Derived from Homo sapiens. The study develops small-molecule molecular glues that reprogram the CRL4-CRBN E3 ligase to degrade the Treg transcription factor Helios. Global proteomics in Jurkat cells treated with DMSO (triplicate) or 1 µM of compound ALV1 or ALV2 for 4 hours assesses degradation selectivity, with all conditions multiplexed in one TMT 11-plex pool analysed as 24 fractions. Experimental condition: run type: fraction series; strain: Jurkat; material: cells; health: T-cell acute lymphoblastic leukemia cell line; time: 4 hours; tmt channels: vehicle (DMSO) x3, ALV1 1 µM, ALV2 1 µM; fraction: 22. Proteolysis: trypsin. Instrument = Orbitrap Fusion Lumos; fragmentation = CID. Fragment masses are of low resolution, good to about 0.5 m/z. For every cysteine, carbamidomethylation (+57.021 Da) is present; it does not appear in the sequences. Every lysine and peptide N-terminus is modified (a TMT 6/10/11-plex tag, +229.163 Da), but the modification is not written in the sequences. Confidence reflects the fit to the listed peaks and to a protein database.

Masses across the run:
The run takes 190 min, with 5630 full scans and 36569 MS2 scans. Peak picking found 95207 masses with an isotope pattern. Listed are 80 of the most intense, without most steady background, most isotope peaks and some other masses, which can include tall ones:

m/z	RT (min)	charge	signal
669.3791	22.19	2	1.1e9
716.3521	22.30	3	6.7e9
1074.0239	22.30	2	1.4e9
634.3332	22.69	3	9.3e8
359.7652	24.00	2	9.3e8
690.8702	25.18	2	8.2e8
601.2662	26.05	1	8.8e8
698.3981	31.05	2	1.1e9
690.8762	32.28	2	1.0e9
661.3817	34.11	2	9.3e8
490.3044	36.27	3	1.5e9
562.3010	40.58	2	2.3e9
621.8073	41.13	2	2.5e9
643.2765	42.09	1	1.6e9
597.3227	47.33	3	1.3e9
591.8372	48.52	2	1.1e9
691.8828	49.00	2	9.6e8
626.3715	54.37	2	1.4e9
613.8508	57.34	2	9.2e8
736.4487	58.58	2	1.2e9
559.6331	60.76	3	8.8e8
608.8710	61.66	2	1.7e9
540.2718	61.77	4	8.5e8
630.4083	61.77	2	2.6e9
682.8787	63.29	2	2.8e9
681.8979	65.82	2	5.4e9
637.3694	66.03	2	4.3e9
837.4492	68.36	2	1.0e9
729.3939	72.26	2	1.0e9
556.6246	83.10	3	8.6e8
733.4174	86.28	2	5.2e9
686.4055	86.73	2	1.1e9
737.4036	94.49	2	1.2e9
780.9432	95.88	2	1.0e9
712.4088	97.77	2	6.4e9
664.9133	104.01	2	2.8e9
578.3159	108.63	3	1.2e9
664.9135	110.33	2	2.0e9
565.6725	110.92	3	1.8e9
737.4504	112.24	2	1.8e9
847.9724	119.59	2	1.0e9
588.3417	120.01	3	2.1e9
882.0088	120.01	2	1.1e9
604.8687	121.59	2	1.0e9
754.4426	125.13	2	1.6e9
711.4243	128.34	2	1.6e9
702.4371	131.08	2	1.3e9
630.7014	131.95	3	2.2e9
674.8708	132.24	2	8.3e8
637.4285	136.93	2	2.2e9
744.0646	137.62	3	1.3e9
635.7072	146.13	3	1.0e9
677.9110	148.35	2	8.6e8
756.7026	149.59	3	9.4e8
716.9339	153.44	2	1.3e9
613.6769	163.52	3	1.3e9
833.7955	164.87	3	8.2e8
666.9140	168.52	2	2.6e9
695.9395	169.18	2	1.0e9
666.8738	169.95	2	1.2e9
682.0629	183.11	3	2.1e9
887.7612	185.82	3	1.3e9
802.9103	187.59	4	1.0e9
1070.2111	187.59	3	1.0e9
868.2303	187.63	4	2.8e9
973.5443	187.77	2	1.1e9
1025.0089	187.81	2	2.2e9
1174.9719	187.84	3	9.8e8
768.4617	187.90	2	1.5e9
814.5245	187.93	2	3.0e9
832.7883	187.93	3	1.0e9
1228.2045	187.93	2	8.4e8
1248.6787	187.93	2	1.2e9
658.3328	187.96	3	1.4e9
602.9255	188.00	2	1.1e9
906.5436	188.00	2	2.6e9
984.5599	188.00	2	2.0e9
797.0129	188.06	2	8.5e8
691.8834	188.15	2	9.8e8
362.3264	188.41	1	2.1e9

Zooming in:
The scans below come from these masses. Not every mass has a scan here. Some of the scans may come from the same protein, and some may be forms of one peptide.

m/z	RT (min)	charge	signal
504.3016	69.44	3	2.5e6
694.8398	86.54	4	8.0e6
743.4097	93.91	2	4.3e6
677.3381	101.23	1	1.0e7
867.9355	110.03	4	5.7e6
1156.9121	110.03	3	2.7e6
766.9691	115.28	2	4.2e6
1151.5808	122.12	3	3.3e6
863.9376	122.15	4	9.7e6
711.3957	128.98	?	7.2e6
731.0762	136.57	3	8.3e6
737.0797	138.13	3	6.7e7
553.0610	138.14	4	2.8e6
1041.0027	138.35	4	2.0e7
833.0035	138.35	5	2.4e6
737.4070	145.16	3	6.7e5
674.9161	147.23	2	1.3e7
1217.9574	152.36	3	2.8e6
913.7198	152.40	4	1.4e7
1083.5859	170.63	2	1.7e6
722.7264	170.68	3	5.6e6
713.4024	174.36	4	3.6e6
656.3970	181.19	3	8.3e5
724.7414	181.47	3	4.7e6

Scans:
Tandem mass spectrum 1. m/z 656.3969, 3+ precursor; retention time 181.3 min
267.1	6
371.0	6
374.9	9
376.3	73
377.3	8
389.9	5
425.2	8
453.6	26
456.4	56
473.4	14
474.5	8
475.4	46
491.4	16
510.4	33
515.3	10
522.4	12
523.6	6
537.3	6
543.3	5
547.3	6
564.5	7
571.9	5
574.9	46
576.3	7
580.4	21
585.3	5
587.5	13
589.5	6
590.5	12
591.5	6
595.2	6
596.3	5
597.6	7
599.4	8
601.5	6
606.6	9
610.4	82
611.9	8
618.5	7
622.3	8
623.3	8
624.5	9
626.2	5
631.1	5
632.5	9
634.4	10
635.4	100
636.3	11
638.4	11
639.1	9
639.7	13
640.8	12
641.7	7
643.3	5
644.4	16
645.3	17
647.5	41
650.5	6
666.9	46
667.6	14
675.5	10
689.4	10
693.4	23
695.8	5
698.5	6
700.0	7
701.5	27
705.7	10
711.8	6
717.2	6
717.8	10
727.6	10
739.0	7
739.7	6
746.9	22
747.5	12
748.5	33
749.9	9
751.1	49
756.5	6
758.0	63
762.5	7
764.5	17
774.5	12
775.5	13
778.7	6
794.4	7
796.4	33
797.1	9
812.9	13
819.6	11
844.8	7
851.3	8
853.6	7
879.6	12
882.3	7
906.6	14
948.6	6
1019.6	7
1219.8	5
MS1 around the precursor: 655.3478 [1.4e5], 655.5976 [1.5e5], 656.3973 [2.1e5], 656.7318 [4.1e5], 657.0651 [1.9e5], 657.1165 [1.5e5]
ID: LLPPQQLEAICVK [very high]
Source protein: Isoform 3 of Zinc finger protein 839 (ZNF839, A8K0R7-5)
What each peak is:
y4++	374.9
y1+	376.3
y1+ isotope	377.3
b2+	456.4
y2+	475.4
b7++	510.4
y7-H2O++	522.4
b8++	574.9
b9++	610.4
b4-H2O+	632.5
y3+	635.4
y3+ isotope	636.3
b10++	666.9
b11++	746.9
y4+	748.5
y11++	756.5
b5+	778.7
b12++	796.4
y12++	812.9
y5+	819.6
b6+	906.6
y6+	948.6
b7+	1019.6
b9+	1219.8

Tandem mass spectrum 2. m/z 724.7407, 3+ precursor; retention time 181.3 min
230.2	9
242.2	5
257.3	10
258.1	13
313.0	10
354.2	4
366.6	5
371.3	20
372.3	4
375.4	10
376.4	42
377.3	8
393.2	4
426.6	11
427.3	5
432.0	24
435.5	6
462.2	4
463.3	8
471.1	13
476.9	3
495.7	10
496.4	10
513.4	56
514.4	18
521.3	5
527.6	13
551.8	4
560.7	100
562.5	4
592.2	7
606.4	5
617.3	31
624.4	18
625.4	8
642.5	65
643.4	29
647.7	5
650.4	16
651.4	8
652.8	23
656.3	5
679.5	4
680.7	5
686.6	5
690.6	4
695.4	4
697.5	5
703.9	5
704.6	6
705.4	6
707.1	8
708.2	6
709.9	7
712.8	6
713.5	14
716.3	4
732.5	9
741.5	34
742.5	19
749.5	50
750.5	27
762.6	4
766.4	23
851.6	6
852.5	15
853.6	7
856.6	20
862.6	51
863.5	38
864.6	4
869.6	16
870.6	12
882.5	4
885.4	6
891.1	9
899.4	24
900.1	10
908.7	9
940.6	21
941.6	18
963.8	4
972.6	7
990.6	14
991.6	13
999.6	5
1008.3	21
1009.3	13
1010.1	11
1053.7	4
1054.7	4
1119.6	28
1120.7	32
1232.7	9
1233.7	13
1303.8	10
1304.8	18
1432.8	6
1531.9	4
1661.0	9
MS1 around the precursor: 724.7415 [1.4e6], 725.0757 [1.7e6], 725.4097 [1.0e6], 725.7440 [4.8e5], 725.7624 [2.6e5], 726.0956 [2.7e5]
ID: YQEVIQELAQVEHK [very high]
Source protein: Zinc finger FYVE domain-containing protein 26 (ZFYVE26, Q68DK2)
What each peak is:
y2++	257.3
y4++	371.3
b4++	375.4
y1+	376.4
y1+ isotope	377.3
b1+	393.2
y5++	435.5
y6++	471.1
y2-NH3+	496.4
y2+	513.4
y2+ isotope	514.4
b2+	521.3
y7++	527.6
b7++	560.7
b8++	617.3
y3-H2O+	624.4
y3+	642.5
y3+ isotope	643.4
b3+	650.4
b3+ isotope	651.4
b9++	652.8
b4-NH3+	732.5
y4+	741.5
y4+ isotope	742.5
b4+	749.5
b4+ isotope	750.5
b11++	766.4
y5-H2O+	851.6
y5-NH3+	852.5
y5-NH3+ isotope	853.6
b5+	862.6
y5+	869.6
b13++	899.4
y6+	940.6
b6-H2O+	972.6
b6+	990.6
y7+	1053.7
b7+	1119.6
b8+	1232.7
b9+	1303.8

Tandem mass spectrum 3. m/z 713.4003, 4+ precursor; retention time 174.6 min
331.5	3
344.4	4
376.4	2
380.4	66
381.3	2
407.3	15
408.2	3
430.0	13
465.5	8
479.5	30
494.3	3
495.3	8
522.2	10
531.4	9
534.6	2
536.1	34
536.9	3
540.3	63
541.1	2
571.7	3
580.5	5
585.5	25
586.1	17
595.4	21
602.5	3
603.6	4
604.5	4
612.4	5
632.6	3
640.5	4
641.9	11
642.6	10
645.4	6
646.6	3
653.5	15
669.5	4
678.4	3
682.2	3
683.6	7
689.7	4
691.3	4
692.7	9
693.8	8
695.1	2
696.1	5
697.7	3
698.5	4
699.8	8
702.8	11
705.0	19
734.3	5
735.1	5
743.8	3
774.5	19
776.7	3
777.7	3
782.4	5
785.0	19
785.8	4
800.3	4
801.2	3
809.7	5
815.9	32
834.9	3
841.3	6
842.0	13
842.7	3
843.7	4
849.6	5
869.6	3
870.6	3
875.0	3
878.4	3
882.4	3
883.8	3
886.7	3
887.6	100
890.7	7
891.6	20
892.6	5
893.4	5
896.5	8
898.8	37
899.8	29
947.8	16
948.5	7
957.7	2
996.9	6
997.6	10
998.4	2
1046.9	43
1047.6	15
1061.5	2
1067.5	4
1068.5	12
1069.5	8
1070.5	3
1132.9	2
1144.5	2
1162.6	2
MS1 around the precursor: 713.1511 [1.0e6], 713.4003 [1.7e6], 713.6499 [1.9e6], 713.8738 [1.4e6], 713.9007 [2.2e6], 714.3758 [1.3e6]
ID: KGDVVIVLTGWRPGSGFTN(+0.98)TMR [high]
Source protein: Pyruvate kinase PKM (PKM, P14618)
What each peak is:
b3++	380.4
y3+	407.3
y3+ isotope	408.2
b4++	430.0
b5++	479.5
y4+	522.2
b6++	536.1
b7++	585.5
b8++	641.9
b9++	692.7
y14++	785.0
b19+++	815.9
y17++	947.8
b5+	957.7
y19++	1046.9
y10+	1068.5
y10+ isotope	1069.5

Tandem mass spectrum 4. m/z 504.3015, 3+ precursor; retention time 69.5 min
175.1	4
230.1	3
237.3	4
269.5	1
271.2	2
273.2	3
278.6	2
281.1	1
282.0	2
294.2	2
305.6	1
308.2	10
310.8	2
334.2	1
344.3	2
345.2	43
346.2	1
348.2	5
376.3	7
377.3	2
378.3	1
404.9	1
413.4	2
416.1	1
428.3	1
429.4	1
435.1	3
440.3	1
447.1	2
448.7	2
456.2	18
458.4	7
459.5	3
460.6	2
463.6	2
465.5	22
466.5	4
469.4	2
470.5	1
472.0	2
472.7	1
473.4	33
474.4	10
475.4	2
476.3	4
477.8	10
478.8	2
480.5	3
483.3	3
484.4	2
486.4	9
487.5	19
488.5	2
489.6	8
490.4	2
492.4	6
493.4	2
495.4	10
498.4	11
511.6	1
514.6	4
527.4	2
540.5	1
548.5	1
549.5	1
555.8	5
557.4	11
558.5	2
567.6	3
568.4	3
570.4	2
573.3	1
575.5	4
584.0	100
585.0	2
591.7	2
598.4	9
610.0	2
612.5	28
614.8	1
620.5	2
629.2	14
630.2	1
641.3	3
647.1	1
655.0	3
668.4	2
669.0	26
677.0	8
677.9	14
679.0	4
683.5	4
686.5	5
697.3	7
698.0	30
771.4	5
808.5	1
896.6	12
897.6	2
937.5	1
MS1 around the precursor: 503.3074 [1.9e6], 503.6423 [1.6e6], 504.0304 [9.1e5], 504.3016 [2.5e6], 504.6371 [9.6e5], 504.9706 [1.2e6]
ID: DNRPLEVGLLR [very high]
Source protein: SH2 domain-containing protein 3C (SH2D3C, Q8N5H7)
What each peak is:
y1+	175.1
b3++	308.2
b1+	345.2
y4+	458.4
y4+ isotope	459.5
b6++	477.8
p-H2O+++	498.4
b8++	555.8
y5+	557.4
y5+ isotope	558.5
y10++	584.0
b3-NH3+	598.4
b9++	612.5
b10++	669.0
y6+	686.5
y8+	896.6
y8+ isotope	897.6

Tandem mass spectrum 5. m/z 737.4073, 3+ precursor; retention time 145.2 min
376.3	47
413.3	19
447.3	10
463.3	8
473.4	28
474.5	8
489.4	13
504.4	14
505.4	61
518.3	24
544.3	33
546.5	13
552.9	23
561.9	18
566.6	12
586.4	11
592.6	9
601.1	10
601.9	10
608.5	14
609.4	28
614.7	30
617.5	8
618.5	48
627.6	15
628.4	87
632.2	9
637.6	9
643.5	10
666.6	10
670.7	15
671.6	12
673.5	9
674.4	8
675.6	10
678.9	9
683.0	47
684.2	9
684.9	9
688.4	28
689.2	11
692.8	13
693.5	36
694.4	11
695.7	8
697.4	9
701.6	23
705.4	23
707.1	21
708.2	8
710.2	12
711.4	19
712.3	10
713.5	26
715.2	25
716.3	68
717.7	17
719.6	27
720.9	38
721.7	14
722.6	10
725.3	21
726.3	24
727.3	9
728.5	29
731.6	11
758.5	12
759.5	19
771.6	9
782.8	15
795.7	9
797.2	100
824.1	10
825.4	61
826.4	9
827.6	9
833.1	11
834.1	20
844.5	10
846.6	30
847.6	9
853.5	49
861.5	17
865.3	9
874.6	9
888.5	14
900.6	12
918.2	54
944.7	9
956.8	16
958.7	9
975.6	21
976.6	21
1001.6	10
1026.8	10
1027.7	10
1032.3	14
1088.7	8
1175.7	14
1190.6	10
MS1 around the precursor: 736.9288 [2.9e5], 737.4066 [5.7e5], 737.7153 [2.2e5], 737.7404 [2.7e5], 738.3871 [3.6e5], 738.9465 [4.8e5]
ID: AQDGSHPLSLQ(+0.98)DLIEK [very high]
Source protein: Protein transport protein Sec31A (SEC31A, O94979)
What each peak is:
y1+	376.3
y2+	505.4
b3+	544.3
b9++	561.9
y3+	618.5
b11++	683.0
b5+	688.4
y10++	693.5
y4-H2O+	713.5
y4+	731.6
b13++	797.2
b6+	825.4
b6+ isotope	826.4
y13++	834.1
y5+	846.6
y5+ isotope	847.6
b14++	853.5
b15++	918.2
y6+	975.6
y7+	1088.7
y8+	1175.7

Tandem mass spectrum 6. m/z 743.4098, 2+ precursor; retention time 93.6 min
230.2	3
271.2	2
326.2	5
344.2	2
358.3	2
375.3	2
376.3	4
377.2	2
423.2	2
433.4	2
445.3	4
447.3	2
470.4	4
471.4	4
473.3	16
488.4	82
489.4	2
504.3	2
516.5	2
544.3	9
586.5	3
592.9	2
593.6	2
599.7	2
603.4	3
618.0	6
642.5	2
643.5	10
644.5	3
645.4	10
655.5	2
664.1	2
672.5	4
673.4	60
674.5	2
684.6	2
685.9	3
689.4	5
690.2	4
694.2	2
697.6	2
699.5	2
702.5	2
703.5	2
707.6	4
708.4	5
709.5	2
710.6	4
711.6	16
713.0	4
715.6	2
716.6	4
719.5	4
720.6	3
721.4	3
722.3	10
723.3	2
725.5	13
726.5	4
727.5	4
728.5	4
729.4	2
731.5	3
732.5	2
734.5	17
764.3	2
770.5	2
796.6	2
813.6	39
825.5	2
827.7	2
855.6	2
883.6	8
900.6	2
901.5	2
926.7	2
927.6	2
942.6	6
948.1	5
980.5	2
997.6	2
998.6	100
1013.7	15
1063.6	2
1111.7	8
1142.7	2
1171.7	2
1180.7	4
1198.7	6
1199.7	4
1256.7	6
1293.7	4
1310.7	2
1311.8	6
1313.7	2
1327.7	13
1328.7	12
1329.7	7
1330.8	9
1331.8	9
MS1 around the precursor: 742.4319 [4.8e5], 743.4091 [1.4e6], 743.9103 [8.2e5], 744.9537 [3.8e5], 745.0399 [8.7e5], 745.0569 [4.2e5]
ID: GGEAEPLDLSLR [very high]
Source protein: Zinc finger protein 219 (ZNF219, Q9P2Y4)
What each peak is:
b2-H2O+	326.2
b2+	344.2
y3-NH3+	358.3
y3+	375.3
a3+	445.3
y4-H2O+	470.4
b3+	473.3
y4+	488.4
y4+ isotope	489.4
b4+	544.3
y5-NH3+	586.5
y5+	603.4
a5+	645.4
b5+	673.4
b5+ isotope	674.5
y6-NH3+	699.5
y6+	716.6
p-H2O++	734.5
b6+	770.5
y7-NH3+	796.6
y7+	813.6
b7+	883.6
y8+	942.6
b8+	998.6
y9+	1013.7
b9+	1111.7
y10+	1142.7
b10-H2O+	1180.7
b10+	1198.7
b11-H2O+	1293.7
b11+	1311.8

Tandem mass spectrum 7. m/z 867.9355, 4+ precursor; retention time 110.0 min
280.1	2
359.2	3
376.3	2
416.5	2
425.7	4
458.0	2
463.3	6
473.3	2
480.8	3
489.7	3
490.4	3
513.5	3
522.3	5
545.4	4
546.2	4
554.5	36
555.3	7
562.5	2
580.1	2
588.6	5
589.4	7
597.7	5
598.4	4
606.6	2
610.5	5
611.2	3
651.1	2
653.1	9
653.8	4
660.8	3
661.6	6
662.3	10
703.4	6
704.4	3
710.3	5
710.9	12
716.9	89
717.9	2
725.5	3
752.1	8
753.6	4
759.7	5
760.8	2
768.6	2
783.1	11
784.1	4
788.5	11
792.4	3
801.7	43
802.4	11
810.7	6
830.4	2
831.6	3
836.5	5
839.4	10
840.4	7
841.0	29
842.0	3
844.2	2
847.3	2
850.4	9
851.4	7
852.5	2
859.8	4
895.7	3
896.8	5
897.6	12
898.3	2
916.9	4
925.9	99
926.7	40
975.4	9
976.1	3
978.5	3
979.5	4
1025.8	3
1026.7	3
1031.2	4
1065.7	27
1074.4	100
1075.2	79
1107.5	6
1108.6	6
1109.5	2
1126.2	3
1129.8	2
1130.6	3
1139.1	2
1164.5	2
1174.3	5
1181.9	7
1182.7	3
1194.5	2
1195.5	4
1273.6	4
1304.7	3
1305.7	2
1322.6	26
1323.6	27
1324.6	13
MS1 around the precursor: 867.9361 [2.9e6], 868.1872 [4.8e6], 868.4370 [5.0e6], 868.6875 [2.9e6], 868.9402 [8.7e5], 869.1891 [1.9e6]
ID: EAGTDM(+15.99)QESQPTVGLDDETPQLLGPTHK [very high]
Source protein: Transcription termination factor 1 (TTF1, Q15361)
What each peak is:
y1+	376.3
y2+	513.5
b8++	554.5
b5+	703.4
b5+ isotope	704.4
y12++	783.1
y20+++	788.5
b14++	839.4
b6+	850.4
y15++	925.9
y16++	975.4
b7+	978.5
y18++	1074.4
b8+	1107.5
b9+	1194.5
b10+	1322.6
b10+ isotope	1323.6

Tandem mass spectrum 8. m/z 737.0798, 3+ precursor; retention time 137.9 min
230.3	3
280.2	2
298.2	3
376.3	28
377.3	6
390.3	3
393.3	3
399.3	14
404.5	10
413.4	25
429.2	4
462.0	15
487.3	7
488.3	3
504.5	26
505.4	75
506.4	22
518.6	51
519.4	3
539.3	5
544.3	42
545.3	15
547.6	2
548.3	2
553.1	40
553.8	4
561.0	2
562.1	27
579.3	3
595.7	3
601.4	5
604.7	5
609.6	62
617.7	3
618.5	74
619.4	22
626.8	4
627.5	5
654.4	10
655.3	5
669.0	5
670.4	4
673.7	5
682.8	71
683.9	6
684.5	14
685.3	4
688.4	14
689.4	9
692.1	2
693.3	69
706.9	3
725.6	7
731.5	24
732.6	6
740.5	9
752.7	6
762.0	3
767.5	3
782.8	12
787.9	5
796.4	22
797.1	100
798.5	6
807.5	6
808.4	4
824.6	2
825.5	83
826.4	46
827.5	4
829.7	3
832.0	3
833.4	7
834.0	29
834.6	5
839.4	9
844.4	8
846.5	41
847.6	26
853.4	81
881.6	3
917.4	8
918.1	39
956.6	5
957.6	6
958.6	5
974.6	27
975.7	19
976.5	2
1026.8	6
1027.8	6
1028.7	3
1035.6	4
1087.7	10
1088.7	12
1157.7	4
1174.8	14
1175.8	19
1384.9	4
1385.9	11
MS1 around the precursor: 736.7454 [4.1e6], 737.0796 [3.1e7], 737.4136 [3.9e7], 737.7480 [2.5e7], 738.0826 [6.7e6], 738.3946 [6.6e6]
Relative to scan 5, this peptide measures about 0.98 Da lighter. Recurring here: that scan's b14++, y1+, y2+, y3+, y4+, y5+, y10++ and y13++.
ID: AQDGSHPLSLQDLIEK [very high]
Source protein: Protein transport protein Sec31A (SEC31A, O94979)
What each peak is:
y1+	376.3
y1+ isotope	377.3
b6++	413.4
b2+	429.2
b7++	462.0
y2+	505.4
y2+ isotope	506.4
b8++	518.6
b3+	544.3
b3+ isotope	545.3
b9-H2O++	553.1
b9++	562.1
b10-H2O++	609.6
y3+	618.5
y3+ isotope	619.4
b5-H2O+	670.4
b11++	682.8
b5+	688.4
y10++	693.3
y4+	731.5
y4+ isotope	732.6
b6-H2O+	807.5
b6+	825.5
b6+ isotope	826.4
y13++	834.0
y5+	846.5
y5+ isotope	847.6
b14++	853.4
y6-H2O+	956.6
y6-NH3+	957.6
y6+	974.6
y6+ isotope	975.7
b8+	1035.6
y7+	1087.7
y8-NH3+	1157.7
y8+	1174.8
y10+	1384.9

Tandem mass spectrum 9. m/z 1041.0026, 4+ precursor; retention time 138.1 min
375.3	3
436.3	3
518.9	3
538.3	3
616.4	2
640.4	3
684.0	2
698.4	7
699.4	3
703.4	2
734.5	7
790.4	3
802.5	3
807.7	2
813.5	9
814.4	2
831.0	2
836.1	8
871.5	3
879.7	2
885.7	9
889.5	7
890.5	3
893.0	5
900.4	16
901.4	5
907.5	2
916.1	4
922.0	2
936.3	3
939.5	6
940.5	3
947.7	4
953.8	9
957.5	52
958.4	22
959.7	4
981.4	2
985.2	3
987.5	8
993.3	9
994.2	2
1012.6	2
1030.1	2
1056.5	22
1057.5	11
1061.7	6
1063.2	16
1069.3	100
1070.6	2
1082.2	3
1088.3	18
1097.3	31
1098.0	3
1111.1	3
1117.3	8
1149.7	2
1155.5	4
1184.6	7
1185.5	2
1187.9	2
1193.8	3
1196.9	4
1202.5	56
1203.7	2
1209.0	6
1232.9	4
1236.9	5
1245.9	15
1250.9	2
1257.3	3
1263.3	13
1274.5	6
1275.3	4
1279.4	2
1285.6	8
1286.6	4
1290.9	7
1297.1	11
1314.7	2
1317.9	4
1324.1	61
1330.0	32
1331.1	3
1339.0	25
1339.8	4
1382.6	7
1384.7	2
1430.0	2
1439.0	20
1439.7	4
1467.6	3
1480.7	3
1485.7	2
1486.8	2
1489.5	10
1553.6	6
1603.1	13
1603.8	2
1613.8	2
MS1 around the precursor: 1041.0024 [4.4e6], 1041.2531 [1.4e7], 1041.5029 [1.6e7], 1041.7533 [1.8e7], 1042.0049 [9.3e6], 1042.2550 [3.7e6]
ID: SEVASSVFSSSSTQGVTNHAPLSGESLTQVGSDCYTVR [very high]
Source protein: Oxysterol-binding protein-related protein 11 (OSBPL11, Q9BXB4)
What each peak is:
y3+	375.3
y4+	538.3
b4+	616.4
y5+	698.4
y5+ isotope	699.4
b5+	703.4
b6+	790.4
y6+	813.5
y6+ isotope	814.4
b7-H2O+	871.5
b16++	885.7
b7+	889.5
b7+ isotope	890.5
y7+	900.4
y7+ isotope	901.4
y8-H2O+	939.5
y8+	957.5
y8+ isotope	958.4
y9+	1056.5
y9+ isotope	1057.5
b19++	1061.7
b20-H2O++	1088.3
b20++	1097.3
y10+	1184.6
y10+ isotope	1185.5
b22++	1202.5
b23++	1245.9
y11+	1285.6
y11+ isotope	1286.6
y25++ or b25++	1339.0
b12+	1384.7
b27++	1439.0
b28++	1489.5
b30++	1603.1
b14+	1613.8

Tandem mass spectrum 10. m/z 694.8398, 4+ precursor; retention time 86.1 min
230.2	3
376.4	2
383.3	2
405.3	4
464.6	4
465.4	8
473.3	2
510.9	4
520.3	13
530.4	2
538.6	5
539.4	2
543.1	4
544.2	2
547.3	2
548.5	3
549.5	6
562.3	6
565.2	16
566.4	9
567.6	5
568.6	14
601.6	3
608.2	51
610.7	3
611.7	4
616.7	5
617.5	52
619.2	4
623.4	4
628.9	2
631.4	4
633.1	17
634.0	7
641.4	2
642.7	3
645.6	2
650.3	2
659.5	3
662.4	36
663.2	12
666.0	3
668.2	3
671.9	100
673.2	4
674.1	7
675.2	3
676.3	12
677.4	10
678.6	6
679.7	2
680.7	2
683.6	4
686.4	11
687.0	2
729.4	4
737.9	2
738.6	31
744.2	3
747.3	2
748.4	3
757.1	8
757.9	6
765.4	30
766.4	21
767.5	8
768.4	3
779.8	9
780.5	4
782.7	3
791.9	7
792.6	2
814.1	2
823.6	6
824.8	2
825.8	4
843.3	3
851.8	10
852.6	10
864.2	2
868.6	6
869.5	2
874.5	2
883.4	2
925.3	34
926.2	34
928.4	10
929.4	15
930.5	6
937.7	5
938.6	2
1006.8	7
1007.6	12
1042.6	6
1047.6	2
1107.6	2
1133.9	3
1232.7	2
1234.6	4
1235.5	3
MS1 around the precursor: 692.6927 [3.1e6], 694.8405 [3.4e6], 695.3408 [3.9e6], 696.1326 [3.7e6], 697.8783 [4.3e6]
ID: FVAEQVSHHPPVSGFYAECTER [very high]
Source protein: Oxysterol-binding protein-related protein 11 (OSBPL11, Q9BXB4)
What each peak is:
y3+	405.3
b12+++	520.3
y4+	565.2
b9++	633.1
b4+ or y5-H2O+	676.3
y6+	765.4
b12++	779.8
b14++	851.8
b15++	925.3
y7+	928.4

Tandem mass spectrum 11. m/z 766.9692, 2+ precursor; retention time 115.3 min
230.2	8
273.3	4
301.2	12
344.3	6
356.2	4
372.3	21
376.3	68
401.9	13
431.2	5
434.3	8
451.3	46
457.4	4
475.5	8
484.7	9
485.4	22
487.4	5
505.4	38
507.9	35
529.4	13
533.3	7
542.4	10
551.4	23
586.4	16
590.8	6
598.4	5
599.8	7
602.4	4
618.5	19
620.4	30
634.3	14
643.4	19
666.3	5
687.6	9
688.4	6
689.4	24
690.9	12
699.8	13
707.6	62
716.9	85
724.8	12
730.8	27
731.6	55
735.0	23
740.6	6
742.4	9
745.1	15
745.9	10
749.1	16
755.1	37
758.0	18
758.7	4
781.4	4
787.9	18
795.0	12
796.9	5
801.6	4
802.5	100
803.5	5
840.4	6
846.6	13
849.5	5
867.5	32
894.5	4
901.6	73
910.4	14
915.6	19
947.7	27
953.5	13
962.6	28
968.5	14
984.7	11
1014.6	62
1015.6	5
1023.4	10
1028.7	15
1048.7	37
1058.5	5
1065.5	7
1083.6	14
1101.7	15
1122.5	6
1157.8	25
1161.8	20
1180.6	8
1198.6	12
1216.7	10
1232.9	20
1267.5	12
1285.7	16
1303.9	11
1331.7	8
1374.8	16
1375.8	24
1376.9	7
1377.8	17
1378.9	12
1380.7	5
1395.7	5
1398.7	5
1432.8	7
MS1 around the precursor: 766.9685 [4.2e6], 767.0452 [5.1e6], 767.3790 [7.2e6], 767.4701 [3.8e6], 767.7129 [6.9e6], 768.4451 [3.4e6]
ID: AALTTDIIEK [very high]
Source protein: Probable ATP-dependent RNA helicase DDX60-like (DDX60L, Q5H9U9)
What each peak is:
a1+	273.3
b1+	301.2
a2+	344.3
b2+	372.3
y1+	376.3
a3+	457.4
b3+	485.4
y2-H2O+	487.4
y2+	505.4
b4+	586.4
y3+	618.5
b5+	687.6
y4+	731.6
p-H2O++	758.0
b6+	802.5
b6+ isotope	803.5
y5+	846.6
b7+	915.6
y6+	947.7
b8+	1028.7
y7+	1048.7
b9+	1157.8
y8+	1161.8
y9+	1232.9

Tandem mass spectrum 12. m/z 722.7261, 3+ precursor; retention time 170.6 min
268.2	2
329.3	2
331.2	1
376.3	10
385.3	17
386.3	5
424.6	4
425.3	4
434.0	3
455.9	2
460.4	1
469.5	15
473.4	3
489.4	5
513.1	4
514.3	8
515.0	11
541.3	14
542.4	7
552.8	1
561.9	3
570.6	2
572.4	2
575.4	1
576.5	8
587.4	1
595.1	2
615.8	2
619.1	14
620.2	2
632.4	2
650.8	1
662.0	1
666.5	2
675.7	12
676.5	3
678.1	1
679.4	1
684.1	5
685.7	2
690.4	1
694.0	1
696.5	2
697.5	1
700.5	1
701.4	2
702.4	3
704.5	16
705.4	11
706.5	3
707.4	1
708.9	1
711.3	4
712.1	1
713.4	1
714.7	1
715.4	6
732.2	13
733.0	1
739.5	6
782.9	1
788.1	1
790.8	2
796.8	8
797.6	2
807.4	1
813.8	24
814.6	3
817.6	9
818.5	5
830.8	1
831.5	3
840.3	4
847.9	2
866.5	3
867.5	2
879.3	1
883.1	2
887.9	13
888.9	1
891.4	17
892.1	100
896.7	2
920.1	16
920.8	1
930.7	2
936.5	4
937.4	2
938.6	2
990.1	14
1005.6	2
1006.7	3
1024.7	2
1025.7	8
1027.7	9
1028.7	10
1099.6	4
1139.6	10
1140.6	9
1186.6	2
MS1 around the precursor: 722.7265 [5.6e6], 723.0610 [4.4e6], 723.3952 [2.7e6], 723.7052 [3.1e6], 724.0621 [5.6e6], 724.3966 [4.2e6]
ID: TATESFASDPILYRPVAV [very high]
Source protein: Pyruvate kinase PKM (PKM, P14618)
What each peak is:
y4+	385.3
y4+ isotope	386.3
b7++	469.5
y9++	514.3
y5+	541.3
b10++	619.1
b11-H2O++	666.5
b11++	675.7
b5-H2O+	701.4
y6+	704.5
b12++	732.2
b13++	813.8
y7+	817.6
y7+ isotope	818.5
b6+	866.5
b6+ isotope	867.5
b14++	891.4
y9+	1027.7
b9+	1139.6
b9+ isotope	1140.6

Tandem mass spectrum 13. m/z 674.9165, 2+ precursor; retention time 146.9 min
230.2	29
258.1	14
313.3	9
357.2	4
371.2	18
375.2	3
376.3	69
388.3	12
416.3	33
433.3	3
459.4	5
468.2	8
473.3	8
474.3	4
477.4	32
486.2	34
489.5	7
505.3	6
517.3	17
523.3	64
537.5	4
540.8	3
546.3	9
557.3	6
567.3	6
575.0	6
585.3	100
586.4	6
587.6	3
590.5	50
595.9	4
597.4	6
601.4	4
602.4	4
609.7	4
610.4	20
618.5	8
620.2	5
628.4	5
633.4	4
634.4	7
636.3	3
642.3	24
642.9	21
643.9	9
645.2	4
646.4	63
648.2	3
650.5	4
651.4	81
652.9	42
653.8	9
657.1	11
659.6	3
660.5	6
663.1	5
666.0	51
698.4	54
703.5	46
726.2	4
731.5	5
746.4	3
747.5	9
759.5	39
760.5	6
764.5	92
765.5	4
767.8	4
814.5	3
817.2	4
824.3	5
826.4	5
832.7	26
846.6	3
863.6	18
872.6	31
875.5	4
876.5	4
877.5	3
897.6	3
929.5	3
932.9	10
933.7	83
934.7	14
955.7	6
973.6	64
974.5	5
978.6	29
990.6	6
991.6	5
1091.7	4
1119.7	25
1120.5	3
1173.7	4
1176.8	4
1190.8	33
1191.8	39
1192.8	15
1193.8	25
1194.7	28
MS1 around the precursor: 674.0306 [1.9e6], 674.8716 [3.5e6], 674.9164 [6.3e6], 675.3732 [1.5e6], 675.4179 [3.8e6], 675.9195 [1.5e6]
ID: WTEILTK [very high]
Source protein: Transcription termination factor 1 (TTF1, Q15361)
What each peak is:
y1+	376.3
a1+	388.3
b1+	416.3
y2-H2O+	459.4
y2+	477.4
b2+	517.3
y3+	590.5
a3+	618.5
b3-H2O+	628.4
b3+	646.4
p-H2O++	666.0
y4+	703.5
b4+	759.5
b4+ isotope	760.5
y5-H2O+	814.5
y5+	832.7
b5+	872.6
y6+	933.7
y6+ isotope	934.7
b6+	973.6
b6+ isotope	974.5

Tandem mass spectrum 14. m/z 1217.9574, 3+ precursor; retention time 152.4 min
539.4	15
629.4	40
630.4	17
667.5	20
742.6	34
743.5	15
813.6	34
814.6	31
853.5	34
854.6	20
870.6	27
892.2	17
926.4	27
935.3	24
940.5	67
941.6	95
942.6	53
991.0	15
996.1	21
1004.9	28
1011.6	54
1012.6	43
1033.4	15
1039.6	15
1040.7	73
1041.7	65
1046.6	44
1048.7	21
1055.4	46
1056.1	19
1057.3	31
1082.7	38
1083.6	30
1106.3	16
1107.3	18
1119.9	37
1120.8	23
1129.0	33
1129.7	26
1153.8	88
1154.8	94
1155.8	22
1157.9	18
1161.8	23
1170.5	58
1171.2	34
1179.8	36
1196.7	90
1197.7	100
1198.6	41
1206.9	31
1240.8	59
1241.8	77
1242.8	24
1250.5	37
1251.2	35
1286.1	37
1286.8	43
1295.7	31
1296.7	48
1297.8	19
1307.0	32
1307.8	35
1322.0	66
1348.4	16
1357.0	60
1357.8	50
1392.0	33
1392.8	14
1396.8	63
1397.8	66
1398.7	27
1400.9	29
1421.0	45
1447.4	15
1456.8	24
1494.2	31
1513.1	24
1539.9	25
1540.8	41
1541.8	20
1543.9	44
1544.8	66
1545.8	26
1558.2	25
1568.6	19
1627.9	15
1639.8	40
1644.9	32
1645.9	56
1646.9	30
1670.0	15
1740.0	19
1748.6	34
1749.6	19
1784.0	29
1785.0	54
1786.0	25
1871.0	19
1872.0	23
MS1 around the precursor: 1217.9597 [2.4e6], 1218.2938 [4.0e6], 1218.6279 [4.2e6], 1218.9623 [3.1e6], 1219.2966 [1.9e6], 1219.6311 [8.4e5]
ID: GTLQLAGAVISPSDEDSHTFTVNAASGEQYK [very high]
Source protein: Oxysterol-binding protein-related protein 11 (OSBPL11, Q9BXB4)
What each peak is:
y2+	539.4
b4+	629.4
b4+ isotope	630.4
y3+	667.5
b5+	742.6
b5+ isotope	743.5
b6+	813.6
y5+	853.5
y5+ isotope	854.6
b7+	870.6
y15++	935.3
y6+	940.5
b8+	941.6
b8+ isotope	942.6
b18++	1004.9
y7+	1011.6
y7+ isotope	1012.6
b9+	1040.7
b19++	1055.4
y17++	1057.3
y8+	1082.7
y8+ isotope	1083.6
b20++	1129.0
b10+	1153.8
y9+	1196.7
y20++	1206.9
b11+	1240.8
y21++	1250.5
b23++	1286.1
y10+	1295.7
y22++	1307.0
b25++	1357.0
y24++	1392.0
y11+	1396.8
y11+ isotope	1397.8
b14+	1539.9
y12+	1543.9
y13-NH3+	1627.9
y13+	1644.9
b16+	1784.0
b17+	1871.0
b17+ isotope	1872.0

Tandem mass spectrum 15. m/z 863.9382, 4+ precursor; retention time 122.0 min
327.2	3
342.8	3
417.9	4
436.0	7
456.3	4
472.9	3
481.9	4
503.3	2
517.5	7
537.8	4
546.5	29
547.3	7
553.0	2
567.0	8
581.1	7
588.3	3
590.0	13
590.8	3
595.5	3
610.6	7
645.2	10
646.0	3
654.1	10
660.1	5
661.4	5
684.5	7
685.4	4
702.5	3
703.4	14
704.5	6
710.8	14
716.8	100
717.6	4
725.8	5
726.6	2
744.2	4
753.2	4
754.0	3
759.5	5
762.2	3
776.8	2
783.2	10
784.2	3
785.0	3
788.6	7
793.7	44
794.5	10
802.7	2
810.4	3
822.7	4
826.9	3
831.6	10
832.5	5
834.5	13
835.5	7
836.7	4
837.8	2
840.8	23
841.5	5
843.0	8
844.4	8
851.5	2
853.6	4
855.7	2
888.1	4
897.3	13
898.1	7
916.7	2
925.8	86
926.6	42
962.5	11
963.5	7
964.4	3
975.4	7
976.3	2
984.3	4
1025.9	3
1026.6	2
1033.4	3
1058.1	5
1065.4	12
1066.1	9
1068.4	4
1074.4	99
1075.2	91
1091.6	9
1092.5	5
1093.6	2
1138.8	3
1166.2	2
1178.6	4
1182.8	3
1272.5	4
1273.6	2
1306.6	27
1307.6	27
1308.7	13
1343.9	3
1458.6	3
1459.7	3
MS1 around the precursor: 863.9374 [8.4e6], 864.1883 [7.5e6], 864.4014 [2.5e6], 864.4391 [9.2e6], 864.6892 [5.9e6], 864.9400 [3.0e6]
Against scan 7, the neutral mass is about 15.99 Da lighter. Shared peaks include that scan's b5+, y12++, y15++ and y18++. Moved by the same mass, divided by the ion's charge: scan 7's b6+ to 834.5, b7+ to 962.5, b8+ to 1091.6, b8++ to 546.5, b9+ to 1178.6.
ID: EAGTDMQESQPTVGLDDETPQLLGPTHK [very high]
Source protein: Transcription termination factor 1 (TTF1, Q15361)
What each peak is:
b8++	546.5
b4+	588.3
b9++	590.0
b10++	654.1
b5+	703.4
b5+ isotope	704.5
y18+++	716.8
y12++	783.2
b6+	834.5
b6+ isotope	835.5
y13++	840.8
y14++	897.3
y15++	925.8
b7+	962.5
b7+ isotope	963.5
y18++	1074.4
b8+	1091.6
b8+ isotope	1092.5
b9+	1178.6
b10+	1306.6
b10+ isotope	1307.6

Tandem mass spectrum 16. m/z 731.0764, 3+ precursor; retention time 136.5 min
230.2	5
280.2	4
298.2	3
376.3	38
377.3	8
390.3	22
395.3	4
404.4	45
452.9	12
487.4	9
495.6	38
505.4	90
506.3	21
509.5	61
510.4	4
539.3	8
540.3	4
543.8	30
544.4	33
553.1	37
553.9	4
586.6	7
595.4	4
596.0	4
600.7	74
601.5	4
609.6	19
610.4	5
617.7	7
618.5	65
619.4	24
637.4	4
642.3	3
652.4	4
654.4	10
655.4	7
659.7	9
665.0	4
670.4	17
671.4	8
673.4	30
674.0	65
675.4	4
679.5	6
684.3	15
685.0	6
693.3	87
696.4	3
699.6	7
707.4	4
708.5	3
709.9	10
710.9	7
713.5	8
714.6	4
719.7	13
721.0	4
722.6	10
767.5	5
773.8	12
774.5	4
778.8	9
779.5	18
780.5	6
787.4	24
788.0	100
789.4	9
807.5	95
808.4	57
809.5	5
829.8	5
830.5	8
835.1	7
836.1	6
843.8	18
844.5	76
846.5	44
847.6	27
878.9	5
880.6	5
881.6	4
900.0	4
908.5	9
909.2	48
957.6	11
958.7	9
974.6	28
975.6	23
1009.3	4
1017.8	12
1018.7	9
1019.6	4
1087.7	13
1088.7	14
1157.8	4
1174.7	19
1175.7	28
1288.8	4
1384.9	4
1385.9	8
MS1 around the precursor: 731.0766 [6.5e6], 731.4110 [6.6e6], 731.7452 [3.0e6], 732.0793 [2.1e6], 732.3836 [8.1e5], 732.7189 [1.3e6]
Relative to scan 8, this peptide measures about 18.01 Da lighter. The peaks in common include scan 8's y2+, y3+, y5+, y6+, y7+, y8+, y10+ and y10++. Moved by the same mass, divided by the ion's charge: scan 8's b5+ to 670.4, b6+ to 807.5, b6++ to 404.4, b7++ to 452.9, b8++ to 509.5.
ID: AQDGS(-18.01)HPLSLQDLIEK [low]; alternatively AQD(-18.01)GSHPLSLQDLIEK [very low]
Source protein: Protein transport protein Sec31A (SEC31A, O94979)
What each peak is for the first candidate:
y1+	376.3
y1+ isotope	377.3
b6++	404.4
b7++	452.9
y2-H2O+	487.4
y2+	505.4
y2+ isotope	506.3
b8++	509.5
b9-H2O++	543.8
b3+ or y7++	544.4
b9++	553.1
b10++	609.6
y3+	618.5
y3+ isotope	619.4
b5-H2O+	652.4
b5+	670.4
b5+ isotope	671.4
b11++	673.4
y10++	693.3
y4-H2O+	713.5
b6-H2O+	789.4
b6+	807.5
b6+ isotope	808.4
b14++	843.8
y5+	846.5
y5+ isotope	847.6
b15++	908.5
y6-NH3+	957.6
y6+	974.6
y7+	1087.7
y8+	1174.7
y10+	1384.9

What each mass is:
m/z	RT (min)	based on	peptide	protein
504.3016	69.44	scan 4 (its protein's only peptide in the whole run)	DNRPLEVGLLR	SH2D3C (rests on one peptide)
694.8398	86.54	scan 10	FVAEQVSHHPPVSGFYAECTER	OSBPL11
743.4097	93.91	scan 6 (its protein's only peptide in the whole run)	GGEAEPLDLSLR	ZNF219 (rests on one peptide)
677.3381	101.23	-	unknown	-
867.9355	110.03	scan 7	EAGTDM(+15.99)QESQPTVGLDDETPQLLGPTHK	TTF1
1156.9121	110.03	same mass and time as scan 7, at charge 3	EAGTDM(+15.99)QESQPTVGLDDETPQLLGPTHK	TTF1
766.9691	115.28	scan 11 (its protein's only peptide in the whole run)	AALTTDIIEK	DDX60L (rests on one peptide)
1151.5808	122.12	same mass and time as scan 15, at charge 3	EAGTDMQESQPTVGLDDETPQLLGPTHK	TTF1
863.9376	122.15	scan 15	EAGTDMQESQPTVGLDDETPQLLGPTHK	TTF1
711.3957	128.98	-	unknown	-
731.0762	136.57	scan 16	AQDGS(-18.01)HPLSLQDLIEK (site uncertain)	SEC31A
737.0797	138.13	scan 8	AQDGSHPLSLQDLIEK	SEC31A
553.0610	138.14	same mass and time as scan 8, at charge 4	AQDGSHPLSLQDLIEK	SEC31A
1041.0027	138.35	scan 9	SEVASSVFSSSSTQGVTNHAPLSGESLTQVGSDCYTVR	OSBPL11
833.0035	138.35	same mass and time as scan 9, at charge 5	SEVASSVFSSSSTQGVTNHAPLSGESLTQVGSDCYTVR	OSBPL11
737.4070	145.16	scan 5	AQDGSHPLSLQ(+0.98)DLIEK	SEC31A
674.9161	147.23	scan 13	WTEILTK	TTF1
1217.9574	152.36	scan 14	GTLQLAGAVISPSDEDSHTFTVNAASGEQYK	OSBPL11
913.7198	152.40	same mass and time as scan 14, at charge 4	GTLQLAGAVISPSDEDSHTFTVNAASGEQYK	OSBPL11
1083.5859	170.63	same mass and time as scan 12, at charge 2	TATESFASDPILYRPVAV	PKM
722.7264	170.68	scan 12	TATESFASDPILYRPVAV	PKM
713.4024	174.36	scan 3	KGDVVIVLTGWRPGSGFTN(+0.98)TMR	PKM
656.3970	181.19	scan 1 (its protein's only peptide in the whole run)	LLPPQQLEAICVK	ZNF839 (rests on one peptide)
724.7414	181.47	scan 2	YQEVIQELAQVEHK	ZFYVE26

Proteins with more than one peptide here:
- Scans 3 and 12: 2 peptides of Pyruvate kinase PKM (PKM, P14618). These scans cover residues 93-110 and 505-526 of its 531 residues.
- Scans 7, 13 and 15: 2 peptides of Transcription termination factor 1 (TTF1, Q15361). These scans cover residues 245-272 and 741-747 of its 905 residues.
- Scans 9, 10 and 14: 3 peptides of Oxysterol-binding protein-related protein 11 (OSBPL11, Q9BXB4). These scans cover residues 104-134 and 466-525 of its 747 residues.